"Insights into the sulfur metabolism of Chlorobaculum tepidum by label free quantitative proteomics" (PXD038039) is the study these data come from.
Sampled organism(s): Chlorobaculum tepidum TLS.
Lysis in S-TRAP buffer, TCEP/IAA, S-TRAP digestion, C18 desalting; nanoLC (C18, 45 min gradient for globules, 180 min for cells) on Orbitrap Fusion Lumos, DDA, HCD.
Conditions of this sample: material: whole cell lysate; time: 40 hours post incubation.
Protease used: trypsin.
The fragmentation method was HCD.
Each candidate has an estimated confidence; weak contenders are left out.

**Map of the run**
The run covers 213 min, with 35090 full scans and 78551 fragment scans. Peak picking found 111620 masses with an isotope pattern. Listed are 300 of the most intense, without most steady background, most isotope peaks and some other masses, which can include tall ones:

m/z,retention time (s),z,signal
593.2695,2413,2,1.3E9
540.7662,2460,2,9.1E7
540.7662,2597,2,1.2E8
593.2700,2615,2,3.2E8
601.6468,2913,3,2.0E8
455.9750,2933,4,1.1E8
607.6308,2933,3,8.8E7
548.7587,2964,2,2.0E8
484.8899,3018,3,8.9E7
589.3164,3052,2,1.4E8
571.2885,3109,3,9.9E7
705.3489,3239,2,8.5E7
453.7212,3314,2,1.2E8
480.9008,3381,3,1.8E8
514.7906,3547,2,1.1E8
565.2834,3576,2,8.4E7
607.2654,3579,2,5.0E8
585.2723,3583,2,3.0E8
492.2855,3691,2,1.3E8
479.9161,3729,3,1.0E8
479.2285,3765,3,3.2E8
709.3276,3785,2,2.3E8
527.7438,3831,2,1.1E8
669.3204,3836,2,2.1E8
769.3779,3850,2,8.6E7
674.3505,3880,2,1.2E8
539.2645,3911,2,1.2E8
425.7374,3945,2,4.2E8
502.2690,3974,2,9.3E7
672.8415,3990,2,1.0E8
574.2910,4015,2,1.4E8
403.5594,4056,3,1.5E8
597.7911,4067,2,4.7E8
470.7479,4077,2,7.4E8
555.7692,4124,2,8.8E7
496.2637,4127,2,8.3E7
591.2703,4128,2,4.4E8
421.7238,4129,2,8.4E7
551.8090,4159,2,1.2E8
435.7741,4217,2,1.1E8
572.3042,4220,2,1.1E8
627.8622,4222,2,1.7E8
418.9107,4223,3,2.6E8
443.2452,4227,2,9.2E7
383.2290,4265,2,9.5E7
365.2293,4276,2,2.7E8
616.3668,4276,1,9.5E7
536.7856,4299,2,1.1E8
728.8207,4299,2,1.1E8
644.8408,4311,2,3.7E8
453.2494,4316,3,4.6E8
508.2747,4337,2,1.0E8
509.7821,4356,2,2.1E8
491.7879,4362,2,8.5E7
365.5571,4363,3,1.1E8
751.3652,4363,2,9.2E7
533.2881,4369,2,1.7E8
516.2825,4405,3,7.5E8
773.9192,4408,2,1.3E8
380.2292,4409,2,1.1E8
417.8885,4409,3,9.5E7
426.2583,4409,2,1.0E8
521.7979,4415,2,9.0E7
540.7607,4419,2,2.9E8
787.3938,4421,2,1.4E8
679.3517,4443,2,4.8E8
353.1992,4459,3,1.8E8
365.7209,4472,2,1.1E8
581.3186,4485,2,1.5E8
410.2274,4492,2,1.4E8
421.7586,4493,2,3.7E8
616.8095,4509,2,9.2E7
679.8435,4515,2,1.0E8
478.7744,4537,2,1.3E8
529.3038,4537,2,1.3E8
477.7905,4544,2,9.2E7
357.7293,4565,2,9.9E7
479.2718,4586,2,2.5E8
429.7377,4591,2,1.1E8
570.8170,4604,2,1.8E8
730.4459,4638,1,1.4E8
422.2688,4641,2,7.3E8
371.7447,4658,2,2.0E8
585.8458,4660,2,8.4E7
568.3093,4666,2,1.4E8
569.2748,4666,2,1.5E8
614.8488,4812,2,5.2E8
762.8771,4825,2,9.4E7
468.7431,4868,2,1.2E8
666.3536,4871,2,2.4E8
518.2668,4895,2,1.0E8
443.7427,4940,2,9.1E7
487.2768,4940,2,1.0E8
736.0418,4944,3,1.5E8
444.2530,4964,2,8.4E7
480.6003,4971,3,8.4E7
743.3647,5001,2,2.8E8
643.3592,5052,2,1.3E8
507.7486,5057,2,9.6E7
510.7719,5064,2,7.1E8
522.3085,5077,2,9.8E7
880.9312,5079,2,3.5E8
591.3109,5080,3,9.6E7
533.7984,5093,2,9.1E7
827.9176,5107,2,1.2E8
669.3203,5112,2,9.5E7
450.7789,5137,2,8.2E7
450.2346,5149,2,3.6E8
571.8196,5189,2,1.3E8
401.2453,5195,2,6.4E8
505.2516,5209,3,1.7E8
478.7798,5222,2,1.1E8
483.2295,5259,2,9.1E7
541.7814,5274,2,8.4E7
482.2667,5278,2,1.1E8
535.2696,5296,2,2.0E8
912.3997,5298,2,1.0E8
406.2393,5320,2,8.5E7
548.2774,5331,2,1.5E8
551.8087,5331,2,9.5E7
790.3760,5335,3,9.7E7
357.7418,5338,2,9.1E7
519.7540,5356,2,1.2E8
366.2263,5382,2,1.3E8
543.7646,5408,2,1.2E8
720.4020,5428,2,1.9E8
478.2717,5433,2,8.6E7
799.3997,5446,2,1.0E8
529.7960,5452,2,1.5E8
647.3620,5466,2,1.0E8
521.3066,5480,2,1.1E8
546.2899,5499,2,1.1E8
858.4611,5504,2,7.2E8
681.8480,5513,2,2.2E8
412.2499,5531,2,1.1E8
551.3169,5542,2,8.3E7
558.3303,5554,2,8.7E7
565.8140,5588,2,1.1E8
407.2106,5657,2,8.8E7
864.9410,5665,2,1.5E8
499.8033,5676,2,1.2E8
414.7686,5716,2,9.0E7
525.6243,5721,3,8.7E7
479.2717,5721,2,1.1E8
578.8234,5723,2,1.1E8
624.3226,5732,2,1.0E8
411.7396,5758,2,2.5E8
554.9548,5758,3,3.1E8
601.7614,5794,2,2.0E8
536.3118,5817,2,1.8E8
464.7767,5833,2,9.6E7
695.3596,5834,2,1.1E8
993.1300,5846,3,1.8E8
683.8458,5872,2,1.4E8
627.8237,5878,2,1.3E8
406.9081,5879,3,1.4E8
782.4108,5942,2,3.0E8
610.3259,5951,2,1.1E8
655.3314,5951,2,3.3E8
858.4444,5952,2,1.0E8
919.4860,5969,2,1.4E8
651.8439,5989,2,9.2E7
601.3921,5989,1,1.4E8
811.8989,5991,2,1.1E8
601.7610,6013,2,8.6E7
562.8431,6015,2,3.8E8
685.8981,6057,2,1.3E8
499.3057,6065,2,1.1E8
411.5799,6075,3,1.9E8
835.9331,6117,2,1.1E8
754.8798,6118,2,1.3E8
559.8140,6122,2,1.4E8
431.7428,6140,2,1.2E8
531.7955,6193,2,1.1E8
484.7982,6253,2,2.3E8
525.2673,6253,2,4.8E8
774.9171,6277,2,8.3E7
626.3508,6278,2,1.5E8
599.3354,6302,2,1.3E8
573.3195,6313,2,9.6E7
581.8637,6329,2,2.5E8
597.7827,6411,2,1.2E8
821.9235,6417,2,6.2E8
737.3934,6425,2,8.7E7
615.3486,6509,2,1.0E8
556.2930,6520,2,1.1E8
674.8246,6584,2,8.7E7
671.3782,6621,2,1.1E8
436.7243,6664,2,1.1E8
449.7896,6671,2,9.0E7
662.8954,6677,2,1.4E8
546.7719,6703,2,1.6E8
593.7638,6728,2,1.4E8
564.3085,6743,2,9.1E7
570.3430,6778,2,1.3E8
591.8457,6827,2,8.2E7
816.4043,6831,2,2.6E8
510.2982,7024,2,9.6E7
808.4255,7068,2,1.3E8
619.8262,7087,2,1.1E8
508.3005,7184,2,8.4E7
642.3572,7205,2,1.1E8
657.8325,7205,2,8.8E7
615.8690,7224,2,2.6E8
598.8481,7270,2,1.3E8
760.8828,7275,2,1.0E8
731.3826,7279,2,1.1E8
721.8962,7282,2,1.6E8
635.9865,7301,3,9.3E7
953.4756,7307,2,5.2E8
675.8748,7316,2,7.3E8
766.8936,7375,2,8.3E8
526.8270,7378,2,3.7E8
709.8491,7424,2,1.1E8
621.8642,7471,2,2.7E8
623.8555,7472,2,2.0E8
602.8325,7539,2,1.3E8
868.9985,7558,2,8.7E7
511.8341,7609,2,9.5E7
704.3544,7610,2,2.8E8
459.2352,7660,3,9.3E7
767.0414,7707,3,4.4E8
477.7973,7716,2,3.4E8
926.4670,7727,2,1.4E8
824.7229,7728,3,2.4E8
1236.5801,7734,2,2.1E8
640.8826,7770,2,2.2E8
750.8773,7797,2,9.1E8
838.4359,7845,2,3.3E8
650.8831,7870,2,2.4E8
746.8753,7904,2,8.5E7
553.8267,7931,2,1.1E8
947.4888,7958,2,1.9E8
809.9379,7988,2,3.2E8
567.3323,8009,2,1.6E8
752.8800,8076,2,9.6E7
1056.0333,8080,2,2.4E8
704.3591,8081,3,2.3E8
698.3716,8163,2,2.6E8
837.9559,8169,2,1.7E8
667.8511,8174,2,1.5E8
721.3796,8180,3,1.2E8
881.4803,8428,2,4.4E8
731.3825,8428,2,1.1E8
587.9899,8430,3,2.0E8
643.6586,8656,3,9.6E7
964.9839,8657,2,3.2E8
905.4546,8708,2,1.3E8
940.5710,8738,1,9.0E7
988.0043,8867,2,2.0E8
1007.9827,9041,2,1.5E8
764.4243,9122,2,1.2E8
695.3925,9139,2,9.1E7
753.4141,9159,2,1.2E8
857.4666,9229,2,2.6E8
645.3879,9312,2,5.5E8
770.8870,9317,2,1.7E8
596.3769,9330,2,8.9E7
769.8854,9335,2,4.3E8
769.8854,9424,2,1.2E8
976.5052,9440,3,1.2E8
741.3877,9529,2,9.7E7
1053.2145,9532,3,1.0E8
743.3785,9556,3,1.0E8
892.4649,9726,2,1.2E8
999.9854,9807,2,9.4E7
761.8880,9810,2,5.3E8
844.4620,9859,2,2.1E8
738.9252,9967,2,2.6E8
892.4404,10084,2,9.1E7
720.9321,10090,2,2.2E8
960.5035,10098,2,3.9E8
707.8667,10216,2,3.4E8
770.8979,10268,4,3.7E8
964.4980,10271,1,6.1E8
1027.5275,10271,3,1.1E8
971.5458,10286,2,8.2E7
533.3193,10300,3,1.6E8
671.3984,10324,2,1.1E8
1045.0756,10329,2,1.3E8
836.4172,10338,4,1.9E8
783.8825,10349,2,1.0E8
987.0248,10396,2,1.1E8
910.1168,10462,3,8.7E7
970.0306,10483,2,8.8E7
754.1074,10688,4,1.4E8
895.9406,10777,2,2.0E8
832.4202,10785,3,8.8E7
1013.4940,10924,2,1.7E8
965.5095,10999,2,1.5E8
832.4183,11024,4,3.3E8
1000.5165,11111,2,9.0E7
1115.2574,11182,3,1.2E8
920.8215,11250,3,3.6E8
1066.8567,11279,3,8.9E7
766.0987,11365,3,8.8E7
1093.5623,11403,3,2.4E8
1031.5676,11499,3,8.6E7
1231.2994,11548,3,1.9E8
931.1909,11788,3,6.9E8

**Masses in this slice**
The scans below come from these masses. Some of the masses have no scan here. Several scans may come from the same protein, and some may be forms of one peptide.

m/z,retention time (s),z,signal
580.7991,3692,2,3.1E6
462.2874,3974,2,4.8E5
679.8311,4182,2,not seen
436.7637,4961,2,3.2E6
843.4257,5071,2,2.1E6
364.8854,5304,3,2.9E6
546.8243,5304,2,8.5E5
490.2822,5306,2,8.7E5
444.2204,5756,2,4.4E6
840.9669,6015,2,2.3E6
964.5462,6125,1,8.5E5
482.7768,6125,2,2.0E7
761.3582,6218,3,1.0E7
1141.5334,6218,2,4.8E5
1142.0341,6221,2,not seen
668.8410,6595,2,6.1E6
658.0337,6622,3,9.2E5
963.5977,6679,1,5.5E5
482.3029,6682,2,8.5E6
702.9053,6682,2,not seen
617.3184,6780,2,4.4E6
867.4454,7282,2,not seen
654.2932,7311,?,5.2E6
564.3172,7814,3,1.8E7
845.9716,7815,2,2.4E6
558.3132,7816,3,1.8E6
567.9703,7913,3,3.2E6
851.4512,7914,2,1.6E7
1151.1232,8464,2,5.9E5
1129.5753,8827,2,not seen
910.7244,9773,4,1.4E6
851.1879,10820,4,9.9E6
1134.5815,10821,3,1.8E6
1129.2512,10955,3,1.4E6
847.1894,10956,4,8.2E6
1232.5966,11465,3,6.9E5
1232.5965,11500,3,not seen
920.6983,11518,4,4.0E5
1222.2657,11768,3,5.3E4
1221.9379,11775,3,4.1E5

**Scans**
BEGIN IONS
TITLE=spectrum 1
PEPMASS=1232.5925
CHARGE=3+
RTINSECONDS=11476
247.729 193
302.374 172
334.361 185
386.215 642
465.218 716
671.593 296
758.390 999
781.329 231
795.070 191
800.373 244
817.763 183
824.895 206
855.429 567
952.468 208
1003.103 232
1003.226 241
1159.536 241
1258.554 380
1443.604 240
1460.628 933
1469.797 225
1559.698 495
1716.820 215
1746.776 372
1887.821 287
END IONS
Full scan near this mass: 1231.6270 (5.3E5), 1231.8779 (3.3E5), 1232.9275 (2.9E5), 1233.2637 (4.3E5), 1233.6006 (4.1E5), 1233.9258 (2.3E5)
Peptide matches:
* FGLM(ox)PPVPLNAEELNAVAAWVW(ox)DQNTGGNWGPGR: 40%
Protein: C-type cytochrome, putative (CT2026, Q8KAX5), if the peptide is right
Fragment matches:
* 386.215 = y4
* 465.218 = b4
* 758.390 = b7
* 800.373 = y8
* 1258.554 = y12
* 1443.604 = y13-NH3
* 1460.628 = y13
* 1559.698 = y14

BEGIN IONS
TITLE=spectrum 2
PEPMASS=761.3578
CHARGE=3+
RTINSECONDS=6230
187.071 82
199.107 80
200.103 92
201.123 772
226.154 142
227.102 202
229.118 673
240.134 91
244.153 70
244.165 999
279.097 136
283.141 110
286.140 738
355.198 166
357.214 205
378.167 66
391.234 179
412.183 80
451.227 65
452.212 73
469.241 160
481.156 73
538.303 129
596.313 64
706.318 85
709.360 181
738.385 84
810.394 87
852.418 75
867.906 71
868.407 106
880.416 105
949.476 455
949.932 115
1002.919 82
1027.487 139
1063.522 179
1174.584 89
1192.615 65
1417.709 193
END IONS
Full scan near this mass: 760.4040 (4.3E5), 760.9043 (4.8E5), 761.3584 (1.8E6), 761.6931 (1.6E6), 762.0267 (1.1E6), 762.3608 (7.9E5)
Peptide matches:
* VEGVYDSDPEKNPNAEFFPK: 99%
Protein: Uridylate kinase (pyrH, P59003)
Fragment matches:
* 187.071 = internal-EG
* 199.107 = internal-PE-CO
* 201.123 = a2
* 226.154 = y2-H2O
* 227.102 = internal-PE
* 229.118 = b2
* 244.165 = y2
* 279.097 = internal-YD
* 283.141 = internal-PNA
* 286.140 = b3
* 355.198 = internal-PEK
* 378.167 = internal-VYD
* 391.234 = y3
* 412.183 = internal-PNAE
* 469.241 = internal-PEKN
* 481.156 = internal-YDSD
* 538.303 = y4
* 596.313 = y10^2
* 706.318 = internal-PNAEFF
* 709.360 = y12^2
* 738.385 = y6
* 810.394 = y14^2
* 852.418 = y7
* 867.906 = y15^2
* 868.407 = y15^2 13C
* 949.476 = y8
* 1027.487 = y18^2
* 1063.522 = y9
* 1174.584 = y10-NH3
* 1417.709 = y12

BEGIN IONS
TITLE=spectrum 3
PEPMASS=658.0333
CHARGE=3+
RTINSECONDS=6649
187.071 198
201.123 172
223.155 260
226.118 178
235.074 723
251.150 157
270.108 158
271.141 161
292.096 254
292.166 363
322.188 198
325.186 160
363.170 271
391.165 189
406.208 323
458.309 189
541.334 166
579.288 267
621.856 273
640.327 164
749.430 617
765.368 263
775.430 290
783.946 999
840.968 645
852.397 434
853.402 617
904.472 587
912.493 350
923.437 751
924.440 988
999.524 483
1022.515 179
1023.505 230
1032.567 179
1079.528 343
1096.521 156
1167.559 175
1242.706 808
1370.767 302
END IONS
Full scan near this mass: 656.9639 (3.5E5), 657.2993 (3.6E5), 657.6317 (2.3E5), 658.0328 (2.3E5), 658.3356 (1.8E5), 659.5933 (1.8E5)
Peptide matches:
* YKNPVGAPLKESTEGIIR: 90%
Protein: START domain-containing protein (CT1170, Q8KD84)
Fragment matches:
* 226.118 = internal-GAP
* 292.166 = b2
* 325.186 = internal-PVGA
* 406.208 = b3
* 458.309 = y4
* 621.856 = y11^2
* 775.430 = y7
* 783.946 = y15^2
* 840.968 = y16^2
* 904.472 = y8
* 1032.567 = y9
* 1242.706 = y11
* 1370.767 = y13
Looks chimeric with: M(ox)SGVASWFQER/2 at m/z 657.30, with b2 235.074, b3 292.096, b4 391.165, y4 579.288, y5 765.368, y6 852.397, y7 923.437, y9 1079.528

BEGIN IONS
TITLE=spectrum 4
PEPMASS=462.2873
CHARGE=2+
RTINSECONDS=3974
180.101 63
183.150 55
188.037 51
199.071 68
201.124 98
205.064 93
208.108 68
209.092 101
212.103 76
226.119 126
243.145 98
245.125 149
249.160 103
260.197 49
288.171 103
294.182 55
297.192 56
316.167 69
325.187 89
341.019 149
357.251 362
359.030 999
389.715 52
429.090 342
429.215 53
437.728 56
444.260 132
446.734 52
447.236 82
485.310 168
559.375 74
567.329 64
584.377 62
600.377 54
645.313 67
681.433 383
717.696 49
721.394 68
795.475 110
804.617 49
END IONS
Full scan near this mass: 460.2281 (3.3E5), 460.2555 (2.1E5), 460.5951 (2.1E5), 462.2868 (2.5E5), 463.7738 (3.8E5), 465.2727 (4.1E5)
Peptide matches:
* KNPVGAPLK: 99%
Protein: START domain-containing protein (CT1170, Q8KD84)
Fragment matches:
* 226.119 = b2-NH3
* 243.145 = b2
* 260.197 = y2
* 325.187 = internal-PVGA
* 357.251 = y3
* 485.310 = y5
* 567.329 = b6
* 584.377 = y6
* 681.433 = y7
* 795.475 = y8

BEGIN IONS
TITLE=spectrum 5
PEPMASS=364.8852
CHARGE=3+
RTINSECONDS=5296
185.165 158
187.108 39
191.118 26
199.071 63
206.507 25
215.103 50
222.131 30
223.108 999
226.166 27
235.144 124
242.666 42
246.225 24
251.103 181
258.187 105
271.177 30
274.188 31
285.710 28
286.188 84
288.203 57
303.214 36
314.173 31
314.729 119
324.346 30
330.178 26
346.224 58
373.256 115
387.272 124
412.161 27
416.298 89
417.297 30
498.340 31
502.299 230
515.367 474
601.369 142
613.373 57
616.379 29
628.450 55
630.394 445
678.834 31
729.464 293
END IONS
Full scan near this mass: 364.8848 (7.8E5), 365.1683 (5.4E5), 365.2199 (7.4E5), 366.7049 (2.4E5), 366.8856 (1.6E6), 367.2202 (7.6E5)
Peptide matches:
* ISYVDVIRK: 99%
Protein: Uridylate kinase (pyrH, P59003)
Fragment matches:
* 258.187 = y4^2
* 286.188 = y2-NH3
* 303.214 = y2
* 314.173 = internal-VDV
* 416.298 = y3
* 498.340 = y4-NH3
* 515.367 = y4
* 613.373 = y5-NH3
* 630.394 = y5
* 729.464 = y6

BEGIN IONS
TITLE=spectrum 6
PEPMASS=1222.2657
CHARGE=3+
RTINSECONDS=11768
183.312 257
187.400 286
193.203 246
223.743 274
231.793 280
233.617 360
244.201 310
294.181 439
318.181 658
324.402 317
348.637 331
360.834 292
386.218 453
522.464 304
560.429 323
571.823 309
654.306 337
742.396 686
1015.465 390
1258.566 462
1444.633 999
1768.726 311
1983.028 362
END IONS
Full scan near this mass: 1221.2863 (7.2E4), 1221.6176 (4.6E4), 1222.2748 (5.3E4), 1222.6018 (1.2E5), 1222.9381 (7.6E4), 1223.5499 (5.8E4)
Peptide matches:
* FGLMPPVPLNAEELNAVAAWVWDQNTGGNWGPGR as its M+1 isotope: 55%
Protein: C-type cytochrome, putative (CT2026, Q8KAX5), if the peptide is right
Fragment matches:
* 294.181 = internal-PPV
* 318.181 = b3
* 386.218 = y4
* 654.306 = internal-PLNAEE
* 742.396 = b7
* 1015.465 = y10
* 1258.566 = y12
* 1444.633 = y13

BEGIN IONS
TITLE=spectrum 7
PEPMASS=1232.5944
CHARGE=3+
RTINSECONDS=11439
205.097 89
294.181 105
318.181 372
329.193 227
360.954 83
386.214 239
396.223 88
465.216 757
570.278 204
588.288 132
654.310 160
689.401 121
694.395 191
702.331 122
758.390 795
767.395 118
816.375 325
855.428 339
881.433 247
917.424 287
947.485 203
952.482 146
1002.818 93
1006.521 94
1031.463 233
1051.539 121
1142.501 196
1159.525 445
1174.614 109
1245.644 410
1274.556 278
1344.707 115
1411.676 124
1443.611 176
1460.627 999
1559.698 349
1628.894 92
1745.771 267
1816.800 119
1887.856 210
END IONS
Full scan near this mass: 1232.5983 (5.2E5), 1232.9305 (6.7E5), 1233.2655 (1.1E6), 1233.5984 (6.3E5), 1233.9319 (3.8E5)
Peptide matches:
* FGLM(ox)PPVPLNAEELNAVAAWVWDQNTGGNW(ox)GPGR: 90%
Protein: C-type cytochrome, putative (CT2026, Q8KAX5)
Fragment matches:
* 205.097 = b2
* 294.181 = internal-PPV
* 318.181 = b3
* 329.193 = y3
* 386.214 = y4
* 396.223 = internal-PLNA
* 465.216 = b4
* 588.288 = y5
* 654.310 = internal-PLNAEE
* 694.395 = b7-CH4SO
* 702.331 = y6
* 758.390 = b7
* 816.375 = y8
* 917.424 = y9
* 1031.463 = y10
* 1142.501 = y11-NH3
* 1159.525 = y11
* 1274.556 = y12
* 1443.611 = y13-NH3
* 1460.627 = y13
* 1559.698 = y14
* 1745.771 = y15
* 1816.800 = y16
* 1887.856 = y17

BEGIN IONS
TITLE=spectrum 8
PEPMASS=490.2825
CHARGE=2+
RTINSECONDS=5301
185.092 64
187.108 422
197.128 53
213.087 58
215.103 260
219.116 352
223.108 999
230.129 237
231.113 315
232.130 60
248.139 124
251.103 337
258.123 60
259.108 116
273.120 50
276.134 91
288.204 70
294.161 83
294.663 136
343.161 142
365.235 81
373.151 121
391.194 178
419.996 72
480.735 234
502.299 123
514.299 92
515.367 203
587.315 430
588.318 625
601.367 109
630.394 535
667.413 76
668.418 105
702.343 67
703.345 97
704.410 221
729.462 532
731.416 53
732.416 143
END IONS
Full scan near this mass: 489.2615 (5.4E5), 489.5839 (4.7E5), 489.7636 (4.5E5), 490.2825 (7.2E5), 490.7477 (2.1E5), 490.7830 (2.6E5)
Relative to scan 5, the neutral mass is about 113.08 Da lighter. The two peak together, so the shorter may have broken off the longer in the ion source. Recurring here: scan 5's y4, y5 and y6.
Peptide matches:
* SYVDVIRK: 55%
Protein: Uridylate kinase (pyrH, P59003), if the peptide is right
Fragment matches:
* 223.108 = a2
* 251.103 = b2
* 365.235 = y6^2
* 515.367 = y4
* 630.394 = y5
* 729.462 = y6

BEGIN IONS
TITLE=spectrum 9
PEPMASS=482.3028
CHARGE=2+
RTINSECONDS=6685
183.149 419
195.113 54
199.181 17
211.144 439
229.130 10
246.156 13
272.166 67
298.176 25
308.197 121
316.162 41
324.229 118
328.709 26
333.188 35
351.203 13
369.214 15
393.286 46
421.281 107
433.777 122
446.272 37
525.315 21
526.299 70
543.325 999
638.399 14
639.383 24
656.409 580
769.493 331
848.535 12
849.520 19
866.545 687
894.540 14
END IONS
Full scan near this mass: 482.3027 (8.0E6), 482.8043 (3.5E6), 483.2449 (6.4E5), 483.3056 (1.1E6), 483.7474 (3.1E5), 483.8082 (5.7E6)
Peptide matches:
* PPILPISAR: 99%
Protein: C-type cytochrome, putative (CT2026, Q8KAX5)
Fragment matches:
* 183.149 = internal-PI-CO
* 195.113 = b2
* 211.144 = internal-PI
* 229.130 = y2-NH3
* 246.156 = y2
* 272.166 = y5^2
* 298.176 = internal-PIS
* 308.197 = b3
* 316.162 = y3-NH3
* 324.229 = internal-PIL
* 328.709 = y6^2
* 333.188 = y3
* 369.214 = internal-PISA
* 393.286 = a4
* 421.281 = b4
* 433.777 = y8^2
* 446.272 = y4
* 525.315 = y5-H2O
* 526.299 = y5-NH3
* 543.325 = y5
* 638.399 = y6-H2O
* 639.383 = y6-NH3
* 656.409 = y6
* 769.493 = y7
* 848.535 = y8-H2O
* 849.520 = y8-NH3
* 866.545 = y8

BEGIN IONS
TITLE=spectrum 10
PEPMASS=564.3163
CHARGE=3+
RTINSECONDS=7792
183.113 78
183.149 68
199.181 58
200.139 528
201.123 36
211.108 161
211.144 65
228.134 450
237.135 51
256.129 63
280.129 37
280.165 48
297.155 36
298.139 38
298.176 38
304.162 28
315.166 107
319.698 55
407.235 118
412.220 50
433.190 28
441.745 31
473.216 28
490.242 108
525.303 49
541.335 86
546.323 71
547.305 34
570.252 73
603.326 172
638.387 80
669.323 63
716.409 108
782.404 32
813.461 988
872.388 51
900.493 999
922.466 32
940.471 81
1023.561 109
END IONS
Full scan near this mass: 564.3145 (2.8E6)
Peptide matches:
* LLKGEPIGTLVHVGEE: 90%
Protein: Uridylate kinase (pyrH, P59003)
Fragment matches:
* 199.181 = a2
* 319.698 = b6^2
* 433.190 = y4
* 541.335 = b5
* 570.252 = y5
* 638.387 = b6
* 669.323 = y6
* 782.404 = y7
* 922.466 = y9-H2O
* 940.471 = y9
Looks chimeric with: NLSPLLWER/2 at m/z 564.31, with b2 228.134, y2 304.162, b3 315.166, b4 412.220, y3 490.242, b5 525.303, y4 603.326, y5 716.409, y6 813.461, y7 900.493

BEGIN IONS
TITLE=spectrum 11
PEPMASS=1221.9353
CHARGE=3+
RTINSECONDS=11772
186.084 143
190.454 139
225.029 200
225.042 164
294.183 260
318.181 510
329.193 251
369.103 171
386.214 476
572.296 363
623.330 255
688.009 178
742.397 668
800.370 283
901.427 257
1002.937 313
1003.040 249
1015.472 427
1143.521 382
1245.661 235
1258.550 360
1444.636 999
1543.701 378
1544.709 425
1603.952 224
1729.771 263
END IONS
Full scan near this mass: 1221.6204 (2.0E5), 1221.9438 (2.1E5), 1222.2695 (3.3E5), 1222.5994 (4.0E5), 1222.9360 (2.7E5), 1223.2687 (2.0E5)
Against scan 7, the neutral mass is about 31.98 Da lighter. Recurring here: that scan's b3, y3 and y4.
Peptide matches:
* FGLMPPVPLNAEELNAVAAWVWDQNTGGNWGPGR: 90%
Protein: C-type cytochrome, putative (CT2026, Q8KAX5)
Fragment matches:
* 294.183 = internal-PPV
* 318.181 = b3
* 329.193 = y3
* 386.214 = y4
* 572.296 = y5
* 742.397 = b7
* 800.370 = y8
* 901.427 = y9
* 1015.472 = y10
* 1143.521 = y11
* 1258.550 = y12
* 1444.636 = y13
* 1543.701 = y14
* 1544.709 = y14 13C
* 1729.771 = y15

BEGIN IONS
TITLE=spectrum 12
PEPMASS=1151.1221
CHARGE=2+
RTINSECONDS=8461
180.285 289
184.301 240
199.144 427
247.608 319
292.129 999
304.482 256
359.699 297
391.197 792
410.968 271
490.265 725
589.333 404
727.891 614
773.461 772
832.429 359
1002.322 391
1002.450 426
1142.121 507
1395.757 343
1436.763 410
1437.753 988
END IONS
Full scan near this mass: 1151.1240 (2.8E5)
Peptide matches:
* VVYQVVSAPWPVSDREIISR as its M+1 isotope: 90%
Protein: START domain-containing protein (CT1170, Q8KD84)
Fragment matches:
* 199.144 = b2
* 292.129 = internal-YQ
* 391.197 = internal-VYQ
* 490.265 = b4
* 589.333 = b5
* 727.891 = y12^2
* 773.461 = y6
* 1436.763 = y12-H2O
* 1437.753 = y12-NH3

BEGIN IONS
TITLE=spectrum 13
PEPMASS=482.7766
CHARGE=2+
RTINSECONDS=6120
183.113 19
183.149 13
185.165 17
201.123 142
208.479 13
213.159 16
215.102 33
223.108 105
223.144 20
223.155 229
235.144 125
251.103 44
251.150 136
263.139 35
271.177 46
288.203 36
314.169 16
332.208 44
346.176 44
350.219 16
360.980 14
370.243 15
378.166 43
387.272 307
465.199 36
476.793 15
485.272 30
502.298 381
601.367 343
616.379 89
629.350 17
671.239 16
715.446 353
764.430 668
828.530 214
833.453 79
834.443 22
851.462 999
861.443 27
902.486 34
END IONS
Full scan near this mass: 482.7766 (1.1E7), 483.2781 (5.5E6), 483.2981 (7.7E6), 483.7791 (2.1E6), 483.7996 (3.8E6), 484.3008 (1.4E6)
Compared with scan 5, this peptide measures about 128.10 Da lighter. Moved by the same mass: that scan's y3 to 288.203 (y2 here), y4 to 387.272 (y3 here), y5 to 502.298 (y4 here), y6 to 601.367 (y5 here).
Peptide matches:
* ISYVDVIR: 99%
Protein: Uridylate kinase (pyrH, P59003)
Fragment matches:
* 183.113 = b2-H2O
* 185.165 = internal-VI-CO
* 201.123 = b2
* 213.159 = internal-VI
* 215.102 = internal-VD
* 223.108 = internal-SY-CO
* 235.144 = internal-YV-CO
* 251.103 = internal-SY
* 263.139 = internal-YV
* 271.177 = y2-NH3
* 288.203 = y2
* 314.169 = internal-VDV
* 346.176 = b3-H2O
* 370.243 = y3-NH3
* 378.166 = internal-YVD
* 387.272 = y3
* 465.199 = internal-SYVD
* 485.272 = y4-NH3
* 502.298 = y4
* 601.367 = y5
* 764.430 = y6
* 833.453 = y7-H2O
* 834.443 = y7-NH3
* 851.462 = y7
Looks chimeric with: HLVINLTR/2 at m/z 483.30, with b2 251.150, b3 350.219, y5 616.379, y6 715.446, y7 828.530

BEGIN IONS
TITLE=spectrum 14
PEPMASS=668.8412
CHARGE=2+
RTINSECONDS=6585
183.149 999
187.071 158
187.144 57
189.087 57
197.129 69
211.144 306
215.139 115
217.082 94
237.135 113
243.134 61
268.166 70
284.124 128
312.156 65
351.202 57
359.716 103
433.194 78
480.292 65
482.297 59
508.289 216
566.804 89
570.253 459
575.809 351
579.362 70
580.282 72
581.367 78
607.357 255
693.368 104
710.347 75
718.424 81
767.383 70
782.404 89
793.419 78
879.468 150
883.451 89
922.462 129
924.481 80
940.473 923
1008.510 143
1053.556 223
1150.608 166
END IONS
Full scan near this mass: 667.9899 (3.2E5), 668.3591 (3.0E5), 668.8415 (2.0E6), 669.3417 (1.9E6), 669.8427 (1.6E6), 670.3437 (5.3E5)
Relative to scan 10, this peptide measures about 354.26 Da lighter. Recurring here: scan 10's y4, y5, y7 and y9. Shifted by that mass: scan 10's b5 to 187.071 (b2 here), b6 to 284.124 (b3 here).
Peptide matches:
* GEPIGTLVHVGEE: 99%
Protein: Uridylate kinase (pyrH, P59003)
Fragment matches:
* 183.149 = internal-PI-CO
* 187.071 = b2
* 187.144 = internal-TL-CO
* 197.129 = internal-TL-H2O
* 211.144 = internal-PI
* 215.139 = internal-TL
* 237.135 = internal-VH
* 268.166 = internal-PIG
* 284.124 = b3
* 433.194 = y4
* 482.297 = internal-PIGTL
* 566.804 = y11-H2O^2
* 570.253 = y5
* 575.809 = y11^2
* 581.367 = internal-PIGTLV
* 782.404 = y7
* 883.451 = y8
* 922.462 = y9-H2O
* 940.473 = y9
* 1053.556 = y10
* 1150.608 = y11

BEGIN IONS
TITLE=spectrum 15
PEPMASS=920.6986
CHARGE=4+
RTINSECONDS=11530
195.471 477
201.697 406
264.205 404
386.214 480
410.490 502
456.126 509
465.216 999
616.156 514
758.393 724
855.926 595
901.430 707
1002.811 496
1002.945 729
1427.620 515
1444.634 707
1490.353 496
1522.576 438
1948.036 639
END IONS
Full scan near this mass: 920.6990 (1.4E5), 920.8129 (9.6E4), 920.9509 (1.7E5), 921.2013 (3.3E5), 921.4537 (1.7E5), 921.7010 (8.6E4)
Against scan 7, this peptide measures about 16.00 Da lighter. Shared peaks include that scan's b4, b7 and y4. Shifted by that mass: scan 7's y9 to 901.430, y13 to 1444.634.
Peptide matches:
* FGLM(ox)PPVPLNAEELNAVAAWVWDQNTGGNWGPGR: 60%
Protein: C-type cytochrome, putative (CT2026, Q8KAX5), if the peptide is right
Fragment matches:
* 386.214 = y4
* 465.216 = b4
* 758.393 = b7
* 901.430 = y9
* 1427.620 = y13-NH3
* 1444.634 = y13

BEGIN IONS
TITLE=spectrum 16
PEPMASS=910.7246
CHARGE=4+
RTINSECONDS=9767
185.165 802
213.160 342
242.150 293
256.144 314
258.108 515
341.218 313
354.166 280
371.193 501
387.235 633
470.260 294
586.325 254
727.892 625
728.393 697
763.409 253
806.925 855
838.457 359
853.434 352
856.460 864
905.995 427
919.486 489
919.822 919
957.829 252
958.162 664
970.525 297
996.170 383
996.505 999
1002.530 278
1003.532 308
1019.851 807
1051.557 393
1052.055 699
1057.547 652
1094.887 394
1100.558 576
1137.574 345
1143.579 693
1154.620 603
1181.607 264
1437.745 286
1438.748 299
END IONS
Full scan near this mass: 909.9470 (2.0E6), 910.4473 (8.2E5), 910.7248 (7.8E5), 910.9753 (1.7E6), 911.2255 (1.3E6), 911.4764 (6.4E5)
Peptide matches:
* VLQELADDNEGRVVYQVVSAPWPVSDREIISR: 99%
Protein: START domain-containing protein (CT1170, Q8KD84)
Fragment matches:
* 185.165 = a2
* 213.160 = b2
* 242.150 = internal-LQ
* 258.108 = internal-QE
* 341.218 = b3
* 371.193 = internal-LQE
* 387.235 = y6^2
* 470.260 = b4
* 586.325 = y10^2
* 727.892 = y12^2
* 728.393 = y12^2 13C
* 763.409 = y13^2
* 806.925 = y14^2
* 838.457 = y22^3
* 856.460 = y15^2
* 905.995 = y16^2
* 919.486 = y24^3
* 919.822 = y24^3 13C
* 957.829 = y25^3
* 958.162 = y25^3 13C
* 996.170 = y26^3
* 996.505 = y26^3 13C
* 1019.851 = y27^3
* 1051.557 = y18^2
* 1052.055 = y18^2 13C
* 1057.547 = y28^3
* 1100.558 = y29^3
* 1154.620 = y10-NH3
* 1437.745 = y12-NH3
* 1438.748 = y12-NH3 13C

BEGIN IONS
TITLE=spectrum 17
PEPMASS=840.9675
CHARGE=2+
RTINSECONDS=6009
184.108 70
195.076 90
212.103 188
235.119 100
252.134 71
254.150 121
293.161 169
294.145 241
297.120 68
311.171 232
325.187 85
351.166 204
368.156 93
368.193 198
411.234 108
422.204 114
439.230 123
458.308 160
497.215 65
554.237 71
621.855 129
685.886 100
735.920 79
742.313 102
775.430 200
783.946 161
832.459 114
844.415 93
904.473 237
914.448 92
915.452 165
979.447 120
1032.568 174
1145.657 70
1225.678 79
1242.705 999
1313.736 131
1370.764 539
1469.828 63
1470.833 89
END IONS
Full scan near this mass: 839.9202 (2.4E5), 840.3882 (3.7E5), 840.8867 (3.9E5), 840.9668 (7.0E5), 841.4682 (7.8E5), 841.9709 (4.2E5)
Compared with scan 3, the neutral mass is about 291.16 Da lighter. Shared peaks include that scan's y4, y7, y8, y9, y11, y11^2, y13 and y15^2.
Peptide matches:
* NPVGAPLKESTEGIIR: 99%
Protein: START domain-containing protein (CT1170, Q8KD84)
Fragment matches:
* 184.108 = a2
* 195.076 = b2-NH3
* 212.103 = b2
* 254.150 = internal-PVG
* 293.161 = b3-H2O
* 294.145 = b3-NH3
* 311.171 = b3
* 325.187 = internal-PVGA
* 351.166 = b4-NH3
* 368.193 = b4
* 411.234 = a5
* 422.204 = b5-NH3
* 439.230 = b5
* 458.308 = y4
* 621.855 = y11^2
* 685.886 = y13^2
* 775.430 = y7
* 783.946 = y15^2
* 832.459 = p-NH3^2
* 904.473 = y8
* 1032.568 = y9
* 1145.657 = y10
* 1225.678 = y11-NH3
* 1242.705 = y11
* 1313.736 = y12
* 1370.764 = y13
* 1469.828 = y14
* 1470.833 = y14 13C

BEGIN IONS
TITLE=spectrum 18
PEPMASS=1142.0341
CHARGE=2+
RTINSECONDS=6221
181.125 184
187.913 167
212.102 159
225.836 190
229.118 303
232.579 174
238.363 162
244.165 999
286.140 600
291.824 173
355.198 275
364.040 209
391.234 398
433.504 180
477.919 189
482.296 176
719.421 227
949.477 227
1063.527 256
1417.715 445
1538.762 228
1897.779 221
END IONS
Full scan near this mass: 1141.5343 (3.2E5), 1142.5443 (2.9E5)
Peptide matches:
* VEGVYDSDPEKNPNAEFFPK as its M+1 isotope: 90%
Protein: Uridylate kinase (pyrH, P59003)
Fragment matches:
* 212.102 = internal-NP
* 229.118 = b2
* 244.165 = y2
* 286.140 = b3
* 355.198 = internal-PEK
* 391.234 = y3
* 949.477 = y8
* 1063.527 = y9
* 1417.715 = y12

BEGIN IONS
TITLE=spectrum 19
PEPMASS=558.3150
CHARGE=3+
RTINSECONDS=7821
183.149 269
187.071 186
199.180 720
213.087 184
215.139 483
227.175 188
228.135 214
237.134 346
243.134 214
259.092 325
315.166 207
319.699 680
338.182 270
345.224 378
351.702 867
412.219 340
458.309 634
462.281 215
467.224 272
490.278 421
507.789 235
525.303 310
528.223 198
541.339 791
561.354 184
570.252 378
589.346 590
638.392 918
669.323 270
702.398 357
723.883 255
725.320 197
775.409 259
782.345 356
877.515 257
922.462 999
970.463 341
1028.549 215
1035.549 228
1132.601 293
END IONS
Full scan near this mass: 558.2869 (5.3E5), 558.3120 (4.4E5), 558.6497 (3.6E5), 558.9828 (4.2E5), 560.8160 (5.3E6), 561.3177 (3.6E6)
Peptide matches:
* LLKGEPIGT(-h2o)LVHVGEE: 35%
Protein: Uridylate kinase (pyrH, P59003), if the peptide is right
Fragment matches:
* 187.071 = internal-GE
* 199.180 = a2
* 227.175 = b2
* 237.134 = internal-VH
* 259.092 = y2-H2O
* 315.166 = internal-KGE
* 319.699 = b6^2
* 412.219 = internal-KGEP
* 541.339 = b5
* 570.252 = y5
* 638.392 = b6
* 669.323 = y6
* 723.883 = y14^2
* 922.462 = y9
* 1035.549 = y10
* 1132.601 = y11

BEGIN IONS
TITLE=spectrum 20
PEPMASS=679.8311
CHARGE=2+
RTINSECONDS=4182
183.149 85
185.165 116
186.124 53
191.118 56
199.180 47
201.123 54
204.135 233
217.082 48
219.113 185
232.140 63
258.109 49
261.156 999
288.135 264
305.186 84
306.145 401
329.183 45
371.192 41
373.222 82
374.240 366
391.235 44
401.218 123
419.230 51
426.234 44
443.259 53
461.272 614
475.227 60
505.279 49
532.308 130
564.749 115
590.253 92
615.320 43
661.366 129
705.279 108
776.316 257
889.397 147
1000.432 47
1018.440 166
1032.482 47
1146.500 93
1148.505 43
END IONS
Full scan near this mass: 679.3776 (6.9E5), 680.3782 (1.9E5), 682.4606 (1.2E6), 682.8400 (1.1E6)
Peptide matches:
* VLQELADDNEGR: 99%
Protein: START domain-containing protein (CT1170, Q8KD84)
Fragment matches:
* 185.165 = a2
* 232.140 = y2
* 371.192 = internal-LQE
* 475.227 = y4
* 564.749 = y10-H2O^2
* 590.253 = y5
* 705.279 = y6
* 776.316 = y7
* 889.397 = y8
* 1000.432 = y9-H2O
* 1018.440 = y9
* 1146.500 = y10

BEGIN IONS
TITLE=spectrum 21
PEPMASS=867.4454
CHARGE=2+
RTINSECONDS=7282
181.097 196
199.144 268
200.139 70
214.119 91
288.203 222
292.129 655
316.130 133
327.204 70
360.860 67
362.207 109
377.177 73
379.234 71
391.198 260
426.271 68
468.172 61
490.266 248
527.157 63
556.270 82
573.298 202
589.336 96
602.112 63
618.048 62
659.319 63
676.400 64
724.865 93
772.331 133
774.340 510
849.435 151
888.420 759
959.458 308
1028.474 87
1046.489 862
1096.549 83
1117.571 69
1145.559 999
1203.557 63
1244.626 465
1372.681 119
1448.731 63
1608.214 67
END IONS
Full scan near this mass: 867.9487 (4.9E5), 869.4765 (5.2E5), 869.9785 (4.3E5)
Peptide matches:
* VVYQVVSAPW(diox)PVSDR: 90%
Protein: START domain-containing protein (CT1170, Q8KD84)
Fragment matches:
* 199.144 = b2
* 292.129 = internal-YQ
* 316.130 = internal-PW(diox)
* 327.204 = internal-QVV
* 362.207 = b3
* 377.177 = y3
* 391.198 = internal-VYQ
* 490.266 = b4
* 556.270 = y5-NH3
* 573.298 = y5
* 589.336 = b5
* 774.340 = y6-NH3
* 888.420 = y7
* 959.458 = y8
* 1028.474 = y9-H2O
* 1046.489 = y9
* 1145.559 = y10
* 1244.626 = y11
* 1372.681 = y12

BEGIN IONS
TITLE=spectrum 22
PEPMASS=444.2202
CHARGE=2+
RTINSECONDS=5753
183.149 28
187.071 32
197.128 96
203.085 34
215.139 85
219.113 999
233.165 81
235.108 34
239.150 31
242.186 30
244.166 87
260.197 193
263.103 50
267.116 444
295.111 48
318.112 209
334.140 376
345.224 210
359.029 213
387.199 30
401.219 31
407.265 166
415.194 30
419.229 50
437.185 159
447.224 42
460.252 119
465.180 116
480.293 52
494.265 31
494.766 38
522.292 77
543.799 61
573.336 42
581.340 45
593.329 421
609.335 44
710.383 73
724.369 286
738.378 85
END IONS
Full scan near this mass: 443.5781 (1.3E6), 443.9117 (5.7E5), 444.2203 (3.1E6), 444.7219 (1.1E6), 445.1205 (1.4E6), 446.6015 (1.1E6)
Peptide matches:
* YMADFIK: 99%
Protein: C-type cytochrome, putative (CT2026, Q8KAX5)
Fragment matches:
* 242.186 = y2-H2O
* 260.197 = y2
* 267.116 = a2
* 295.111 = b2
* 318.112 = internal-MAD
* 334.140 = internal-ADF
* 407.265 = y3
* 447.224 = internal-ADFI
* 465.180 = internal-MADF
* 522.292 = y4
* 593.329 = y5
* 724.369 = y6

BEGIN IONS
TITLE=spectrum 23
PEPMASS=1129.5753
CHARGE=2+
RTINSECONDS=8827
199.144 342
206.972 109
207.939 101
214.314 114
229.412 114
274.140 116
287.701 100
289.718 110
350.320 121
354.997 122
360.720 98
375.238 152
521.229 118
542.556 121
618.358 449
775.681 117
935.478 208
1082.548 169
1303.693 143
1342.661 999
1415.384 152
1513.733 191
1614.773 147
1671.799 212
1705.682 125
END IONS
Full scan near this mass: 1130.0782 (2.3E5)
Peptide matches:
* VVIFGAGTGNPYFTTDTAASLR: 90%
Protein: Uridylate kinase (pyrH, P59003)
Fragment matches:
* 199.144 = b2
* 375.238 = y3
* 618.358 = y6
* 935.478 = y9
* 1082.548 = y10
* 1342.661 = y12
* 1513.733 = y14
* 1614.773 = y15
* 1671.799 = y16

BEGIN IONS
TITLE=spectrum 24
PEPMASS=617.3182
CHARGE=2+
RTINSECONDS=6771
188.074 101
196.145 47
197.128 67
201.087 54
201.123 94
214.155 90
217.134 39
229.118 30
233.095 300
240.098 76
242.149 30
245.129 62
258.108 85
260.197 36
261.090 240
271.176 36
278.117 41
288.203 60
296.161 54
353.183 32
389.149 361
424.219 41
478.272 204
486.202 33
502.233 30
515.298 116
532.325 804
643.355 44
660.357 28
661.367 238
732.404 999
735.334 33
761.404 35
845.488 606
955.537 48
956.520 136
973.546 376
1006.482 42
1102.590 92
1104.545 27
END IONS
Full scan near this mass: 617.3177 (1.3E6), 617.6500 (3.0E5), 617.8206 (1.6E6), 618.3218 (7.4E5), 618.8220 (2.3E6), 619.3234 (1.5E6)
Peptide matches:
* MEQIAEPFIR: 99%
Protein: Uridylate kinase (pyrH, P59003)
Fragment matches:
* 201.087 = internal-AE
* 214.155 = internal-QI-CO
* 217.134 = internal-PF-CO
* 233.095 = a2
* 240.098 = internal-EQ-H2O
* 242.149 = internal-QI
* 245.129 = internal-PF
* 258.108 = internal-EQ
* 261.090 = b2
* 271.176 = y2-NH3
* 288.203 = y2
* 389.149 = b3
* 478.272 = y8-H2O^2
* 502.233 = b4
* 515.298 = y4-NH3
* 532.325 = y4
* 643.355 = y5-H2O
* 661.367 = y5
* 732.404 = y6
* 845.488 = y7
* 955.537 = y8-H2O
* 956.520 = y8-NH3
* 973.546 = y8
* 1102.590 = y9

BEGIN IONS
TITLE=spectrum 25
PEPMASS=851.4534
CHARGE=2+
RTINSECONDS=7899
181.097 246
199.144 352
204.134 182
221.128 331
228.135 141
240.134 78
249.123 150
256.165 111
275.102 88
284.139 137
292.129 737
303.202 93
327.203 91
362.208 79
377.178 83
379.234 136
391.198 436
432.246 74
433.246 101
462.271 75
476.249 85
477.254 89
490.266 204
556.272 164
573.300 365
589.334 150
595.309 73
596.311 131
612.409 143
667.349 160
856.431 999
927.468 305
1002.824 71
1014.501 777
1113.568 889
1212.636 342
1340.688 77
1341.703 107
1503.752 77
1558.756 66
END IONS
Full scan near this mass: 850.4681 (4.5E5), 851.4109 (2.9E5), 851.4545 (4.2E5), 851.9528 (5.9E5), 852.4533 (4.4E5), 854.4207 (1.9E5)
Against scan 21, the neutral mass is about 31.98 Da lighter. Recurring here: that scan's b2, b3, b4, b5, y3 and y5. Moved by the same mass: scan 21's y7 to 856.431, y8 to 927.468, y9 to 1014.501, y10 to 1113.568, y11 to 1212.636.
Peptide matches:
* VVYQVVSAPWPVSDR: 99%
Protein: START domain-containing protein (CT1170, Q8KD84)
Fragment matches:
* 199.144 = b2
* 228.135 = internal-QV
* 284.139 = internal-PW
* 292.129 = internal-YQ
* 327.203 = internal-QVV
* 362.208 = b3
* 377.178 = y3
* 391.198 = internal-VYQ
* 462.271 = a4
* 476.249 = y4
* 490.266 = b4
* 556.272 = y5-NH3
* 573.300 = y5
* 589.334 = b5
* 856.431 = y7
* 927.468 = y8
* 1014.501 = y9
* 1113.568 = y10
* 1212.636 = y11
* 1340.688 = y12
* 1503.752 = y13

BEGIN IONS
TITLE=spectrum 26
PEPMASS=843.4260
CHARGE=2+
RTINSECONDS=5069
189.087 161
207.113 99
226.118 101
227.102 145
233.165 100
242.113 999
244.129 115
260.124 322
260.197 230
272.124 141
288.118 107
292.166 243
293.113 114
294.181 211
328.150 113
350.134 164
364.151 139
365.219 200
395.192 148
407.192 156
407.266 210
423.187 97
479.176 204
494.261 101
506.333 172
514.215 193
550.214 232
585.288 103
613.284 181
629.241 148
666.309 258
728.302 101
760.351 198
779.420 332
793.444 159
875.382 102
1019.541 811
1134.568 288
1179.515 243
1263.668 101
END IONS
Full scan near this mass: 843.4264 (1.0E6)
Peptide matches:
* STAYKDPETGEVFIK as its M+1 isotope: 99%
Protein: START domain-containing protein (CT1170, Q8KD84)
Fragment matches:
* 189.087 = b2
* 227.102 = internal-PE
* 242.113 = b3-H2O
* 244.129 = internal-KD
* 260.124 = b3
* 260.197 = y2
* 288.118 = internal-ETG
* 292.166 = internal-YK
* 328.150 = internal-PET
* 395.192 = a4
* 407.192 = internal-YKD
* 407.266 = y3
* 423.187 = b4
* 506.333 = y4
* 514.215 = internal-PETGE
* 613.284 = internal-PETGEV
* 666.309 = b6
* 793.444 = y7
* 875.382 = b8-NH3
* 1019.541 = y9
* 1134.568 = y10
* 1179.515 = b11

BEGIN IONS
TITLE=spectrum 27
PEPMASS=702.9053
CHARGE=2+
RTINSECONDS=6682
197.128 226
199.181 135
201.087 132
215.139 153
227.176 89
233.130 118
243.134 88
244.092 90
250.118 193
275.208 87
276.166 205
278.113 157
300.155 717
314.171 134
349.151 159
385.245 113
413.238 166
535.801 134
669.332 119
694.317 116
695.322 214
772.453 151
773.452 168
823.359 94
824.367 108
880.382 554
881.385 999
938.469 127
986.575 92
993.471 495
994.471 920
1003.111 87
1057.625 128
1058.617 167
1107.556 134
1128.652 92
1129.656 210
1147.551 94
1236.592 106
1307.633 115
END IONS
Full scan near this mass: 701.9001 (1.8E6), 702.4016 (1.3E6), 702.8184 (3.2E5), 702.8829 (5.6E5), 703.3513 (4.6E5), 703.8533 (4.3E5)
Peptide matches: no confident match

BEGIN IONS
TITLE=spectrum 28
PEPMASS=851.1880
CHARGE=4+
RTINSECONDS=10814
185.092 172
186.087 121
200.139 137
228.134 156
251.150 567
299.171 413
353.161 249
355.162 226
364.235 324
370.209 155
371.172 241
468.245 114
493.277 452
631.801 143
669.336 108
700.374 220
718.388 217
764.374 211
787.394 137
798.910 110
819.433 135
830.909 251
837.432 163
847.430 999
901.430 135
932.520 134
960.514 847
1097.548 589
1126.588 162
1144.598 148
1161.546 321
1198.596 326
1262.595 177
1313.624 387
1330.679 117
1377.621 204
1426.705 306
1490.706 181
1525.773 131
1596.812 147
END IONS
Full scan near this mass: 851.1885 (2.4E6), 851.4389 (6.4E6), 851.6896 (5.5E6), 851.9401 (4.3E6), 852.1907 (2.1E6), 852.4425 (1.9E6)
Peptide matches:
* LHIEPAGEIPSWLANIAVIDTPYHTLNNM(ox)R: 99%
Protein: START domain-containing protein (CT1170, Q8KD84)
Fragment matches:
* 185.092 = internal-PS
* 186.087 = internal-AN
* 200.139 = internal-NI-CO
* 228.134 = internal-NI
* 251.150 = b2
* 299.171 = internal-LAN
* 353.161 = internal-PSW-H2O
* 355.162 = internal-EPAG
* 364.235 = b3
* 370.209 = internal-ANIA
* 371.172 = internal-PSW
* 468.245 = internal-PAGEI
* 493.277 = b4
* 631.801 = y10^2
* 669.336 = internal-PSWLAN
* 700.374 = b7-H2O
* 718.388 = b7
* 764.374 = y6
* 798.910 = y14-CH4SO^2
* 819.433 = a8
* 830.909 = y14^2
* 837.432 = y7-CH4SO
* 847.430 = b8
* 901.430 = y7
* 932.520 = a9
* 960.514 = b9
* 1097.548 = y9-CH4SO
* 1126.588 = b11-H2O
* 1144.598 = b11
* 1161.546 = y9
* 1198.596 = y10-CH4SO
* 1262.595 = y10
* 1313.624 = y11-CH4SO
* 1330.679 = b12
* 1377.621 = y11
* 1426.705 = y12-CH4SO
* 1490.706 = y12
* 1525.773 = y13-CH4SO
* 1596.812 = y14-CH4SO

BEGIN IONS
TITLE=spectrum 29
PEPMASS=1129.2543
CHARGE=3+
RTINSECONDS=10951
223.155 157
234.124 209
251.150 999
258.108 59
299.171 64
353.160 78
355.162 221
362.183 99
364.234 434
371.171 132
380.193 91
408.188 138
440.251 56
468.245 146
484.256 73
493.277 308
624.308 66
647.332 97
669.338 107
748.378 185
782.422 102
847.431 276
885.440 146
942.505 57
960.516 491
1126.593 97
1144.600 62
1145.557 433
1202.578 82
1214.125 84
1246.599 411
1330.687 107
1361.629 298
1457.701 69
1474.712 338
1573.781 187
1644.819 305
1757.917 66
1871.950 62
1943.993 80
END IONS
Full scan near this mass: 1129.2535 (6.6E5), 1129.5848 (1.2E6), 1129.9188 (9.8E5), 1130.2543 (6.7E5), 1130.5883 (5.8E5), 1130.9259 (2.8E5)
Compared with scan 28, this peptide measures about 15.98 Da lighter. Recurring here: scan 28's b2, b3, b4, b8, b9, b11 and b12. Shifted by that mass: that scan's y6 to 748.378, y7 to 885.440, y9 to 1145.557, y10 to 1246.599, y11 to 1361.629.
Peptide matches:
* LHIEPAGEIPSWLANIAVIDTPYHTLNNMR: 99%
Protein: START domain-containing protein (CT1170, Q8KD84)
Fragment matches:
* 223.155 = a2
* 251.150 = b2
* 258.108 = internal-AGE
* 299.171 = internal-LAN
* 353.160 = internal-PSW-H2O
* 355.162 = internal-EPAG
* 362.183 = internal-HIE-H2O
* 364.234 = b3
* 371.171 = internal-PSW
* 380.193 = internal-HIE
* 468.245 = internal-PAGEI
* 484.256 = internal-IPSW
* 493.277 = b4
* 647.332 = y5
* 669.338 = internal-PSWLAN
* 748.378 = y6
* 847.431 = b8
* 885.440 = y7
* 942.505 = b9-H2O
* 960.516 = b9
* 1126.593 = b11-H2O
* 1144.600 = b11
* 1145.557 = y9
* 1246.599 = y10
* 1330.687 = b12
* 1361.629 = y11
* 1474.712 = y12
* 1573.781 = y13
* 1644.819 = y14
* 1757.917 = y15
* 1871.950 = y16

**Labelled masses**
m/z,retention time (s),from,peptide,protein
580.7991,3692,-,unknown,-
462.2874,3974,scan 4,KNPVGAPLK,START domain-containing protein (Q8KD84)
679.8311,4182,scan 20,VLQELADDNEGR,START domain-containing protein (Q8KD84)
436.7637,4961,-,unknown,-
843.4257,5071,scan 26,STAYKDPETGEVFIK as its M+1 isotope,START domain-containing protein (Q8KD84)
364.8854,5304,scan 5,ISYVDVIRK,pyrH
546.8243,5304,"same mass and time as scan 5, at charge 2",ISYVDVIRK,pyrH
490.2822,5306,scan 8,SYVDVIRK (uncertain),"pyrH, if the peptide is right"
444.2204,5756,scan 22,YMADFIK,"C-type cytochrome, putative (Q8KAX5)"
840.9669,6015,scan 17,NPVGAPLKESTEGIIR,START domain-containing protein (Q8KD84)
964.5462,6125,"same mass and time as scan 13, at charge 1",ISYVDVIR,pyrH
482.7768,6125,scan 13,ISYVDVIR,pyrH
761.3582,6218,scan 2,VEGVYDSDPEKNPNAEFFPK,pyrH
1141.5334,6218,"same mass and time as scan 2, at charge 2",VEGVYDSDPEKNPNAEFFPK,pyrH
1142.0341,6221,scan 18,VEGVYDSDPEKNPNAEFFPK as its M+1 isotope,pyrH
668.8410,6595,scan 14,GEPIGTLVHVGEE,pyrH
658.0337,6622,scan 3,YKNPVGAPLKESTEGIIR,START domain-containing protein (Q8KD84)
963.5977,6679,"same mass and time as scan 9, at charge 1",PPILPISAR,"C-type cytochrome, putative (Q8KAX5)"
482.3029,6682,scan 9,PPILPISAR,"C-type cytochrome, putative (Q8KAX5)"
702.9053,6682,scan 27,unknown,-
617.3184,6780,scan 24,MEQIAEPFIR,pyrH
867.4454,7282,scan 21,VVYQVVSAPW(diox)PVSDR,START domain-containing protein (Q8KD84)
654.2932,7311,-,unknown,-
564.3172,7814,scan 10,LLKGEPIGTLVHVGEE,pyrH
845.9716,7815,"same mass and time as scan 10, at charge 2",LLKGEPIGTLVHVGEE,pyrH
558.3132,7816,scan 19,LLKGEPIGT(-h2o)LVHVGEE (only a guess),"pyrH, if the peptide is right"
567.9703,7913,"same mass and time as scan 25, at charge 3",VVYQVVSAPWPVSDR,START domain-containing protein (Q8KD84)
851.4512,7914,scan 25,VVYQVVSAPWPVSDR,START domain-containing protein (Q8KD84)
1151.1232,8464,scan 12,VVYQVVSAPWPVSDREIISR as its M+1 isotope,START domain-containing protein (Q8KD84)
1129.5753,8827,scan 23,VVIFGAGTGNPYFTTDTAASLR,pyrH
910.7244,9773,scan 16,VLQELADDNEGRVVYQVVSAPWPVSDREIISR,START domain-containing protein (Q8KD84)
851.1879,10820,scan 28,LHIEPAGEIPSWLANIAVIDTPYHTLNNM(ox)R,START domain-containing protein (Q8KD84)
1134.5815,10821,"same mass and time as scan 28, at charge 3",LHIEPAGEIPSWLANIAVIDTPYHTLNNM(ox)R,START domain-containing protein (Q8KD84)
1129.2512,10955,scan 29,LHIEPAGEIPSWLANIAVIDTPYHTLNNMR,START domain-containing protein (Q8KD84)
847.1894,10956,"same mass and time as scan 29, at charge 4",LHIEPAGEIPSWLANIAVIDTPYHTLNNMR,START domain-containing protein (Q8KD84)
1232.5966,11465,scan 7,FGLM(ox)PPVPLNAEELNAVAAWVWDQNTGGNW(ox)GPGR,"C-type cytochrome, putative (Q8KAX5)"
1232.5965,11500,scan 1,FGLM(ox)PPVPLNAEELNAVAAWVW(ox)DQNTGGNWGPGR (only a guess),"C-type cytochrome, putative (Q8KAX5), if the peptide is right"
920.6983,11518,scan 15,FGLM(ox)PPVPLNAEELNAVAAWVWDQNTGGNWGPGR (uncertain),"C-type cytochrome, putative (Q8KAX5), if the peptide is right"
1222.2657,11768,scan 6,FGLMPPVPLNAEELNAVAAWVWDQNTGGNWGPGR as its M+1 isotope (uncertain),"C-type cytochrome, putative (Q8KAX5), if the peptide is right"
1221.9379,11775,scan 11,FGLMPPVPLNAEELNAVAAWVWDQNTGGNWGPGR,"C-type cytochrome, putative (Q8KAX5)"

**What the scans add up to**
- Scans 2, 5, 10, 13, 14, 18, 23 and 24: 7 peptides of Uridylate kinase (pyrH, P59003). These scans cover residues 105-114, 126-147, 162-190 and 224-239 of its 239 residues. Scans 8 and 19 may belong here too.
- Scans 3, 4, 12, 16, 17, 20, 21, 25, 26, 28 and 29: 9 peptides of START domain-containing protein (CT1170, Q8KD84). These scans cover residues 71-117, 157-186 and 194-211 of its 219 residues.
- Scans 7, 9, 11 and 22: 3 peptides of C-type cytochrome, putative (CT2026, Q8KAX5). These scans cover residues 68-76, 90-96 and 113-146 of its 156 residues. Scans 1, 6 and 15 may belong here too.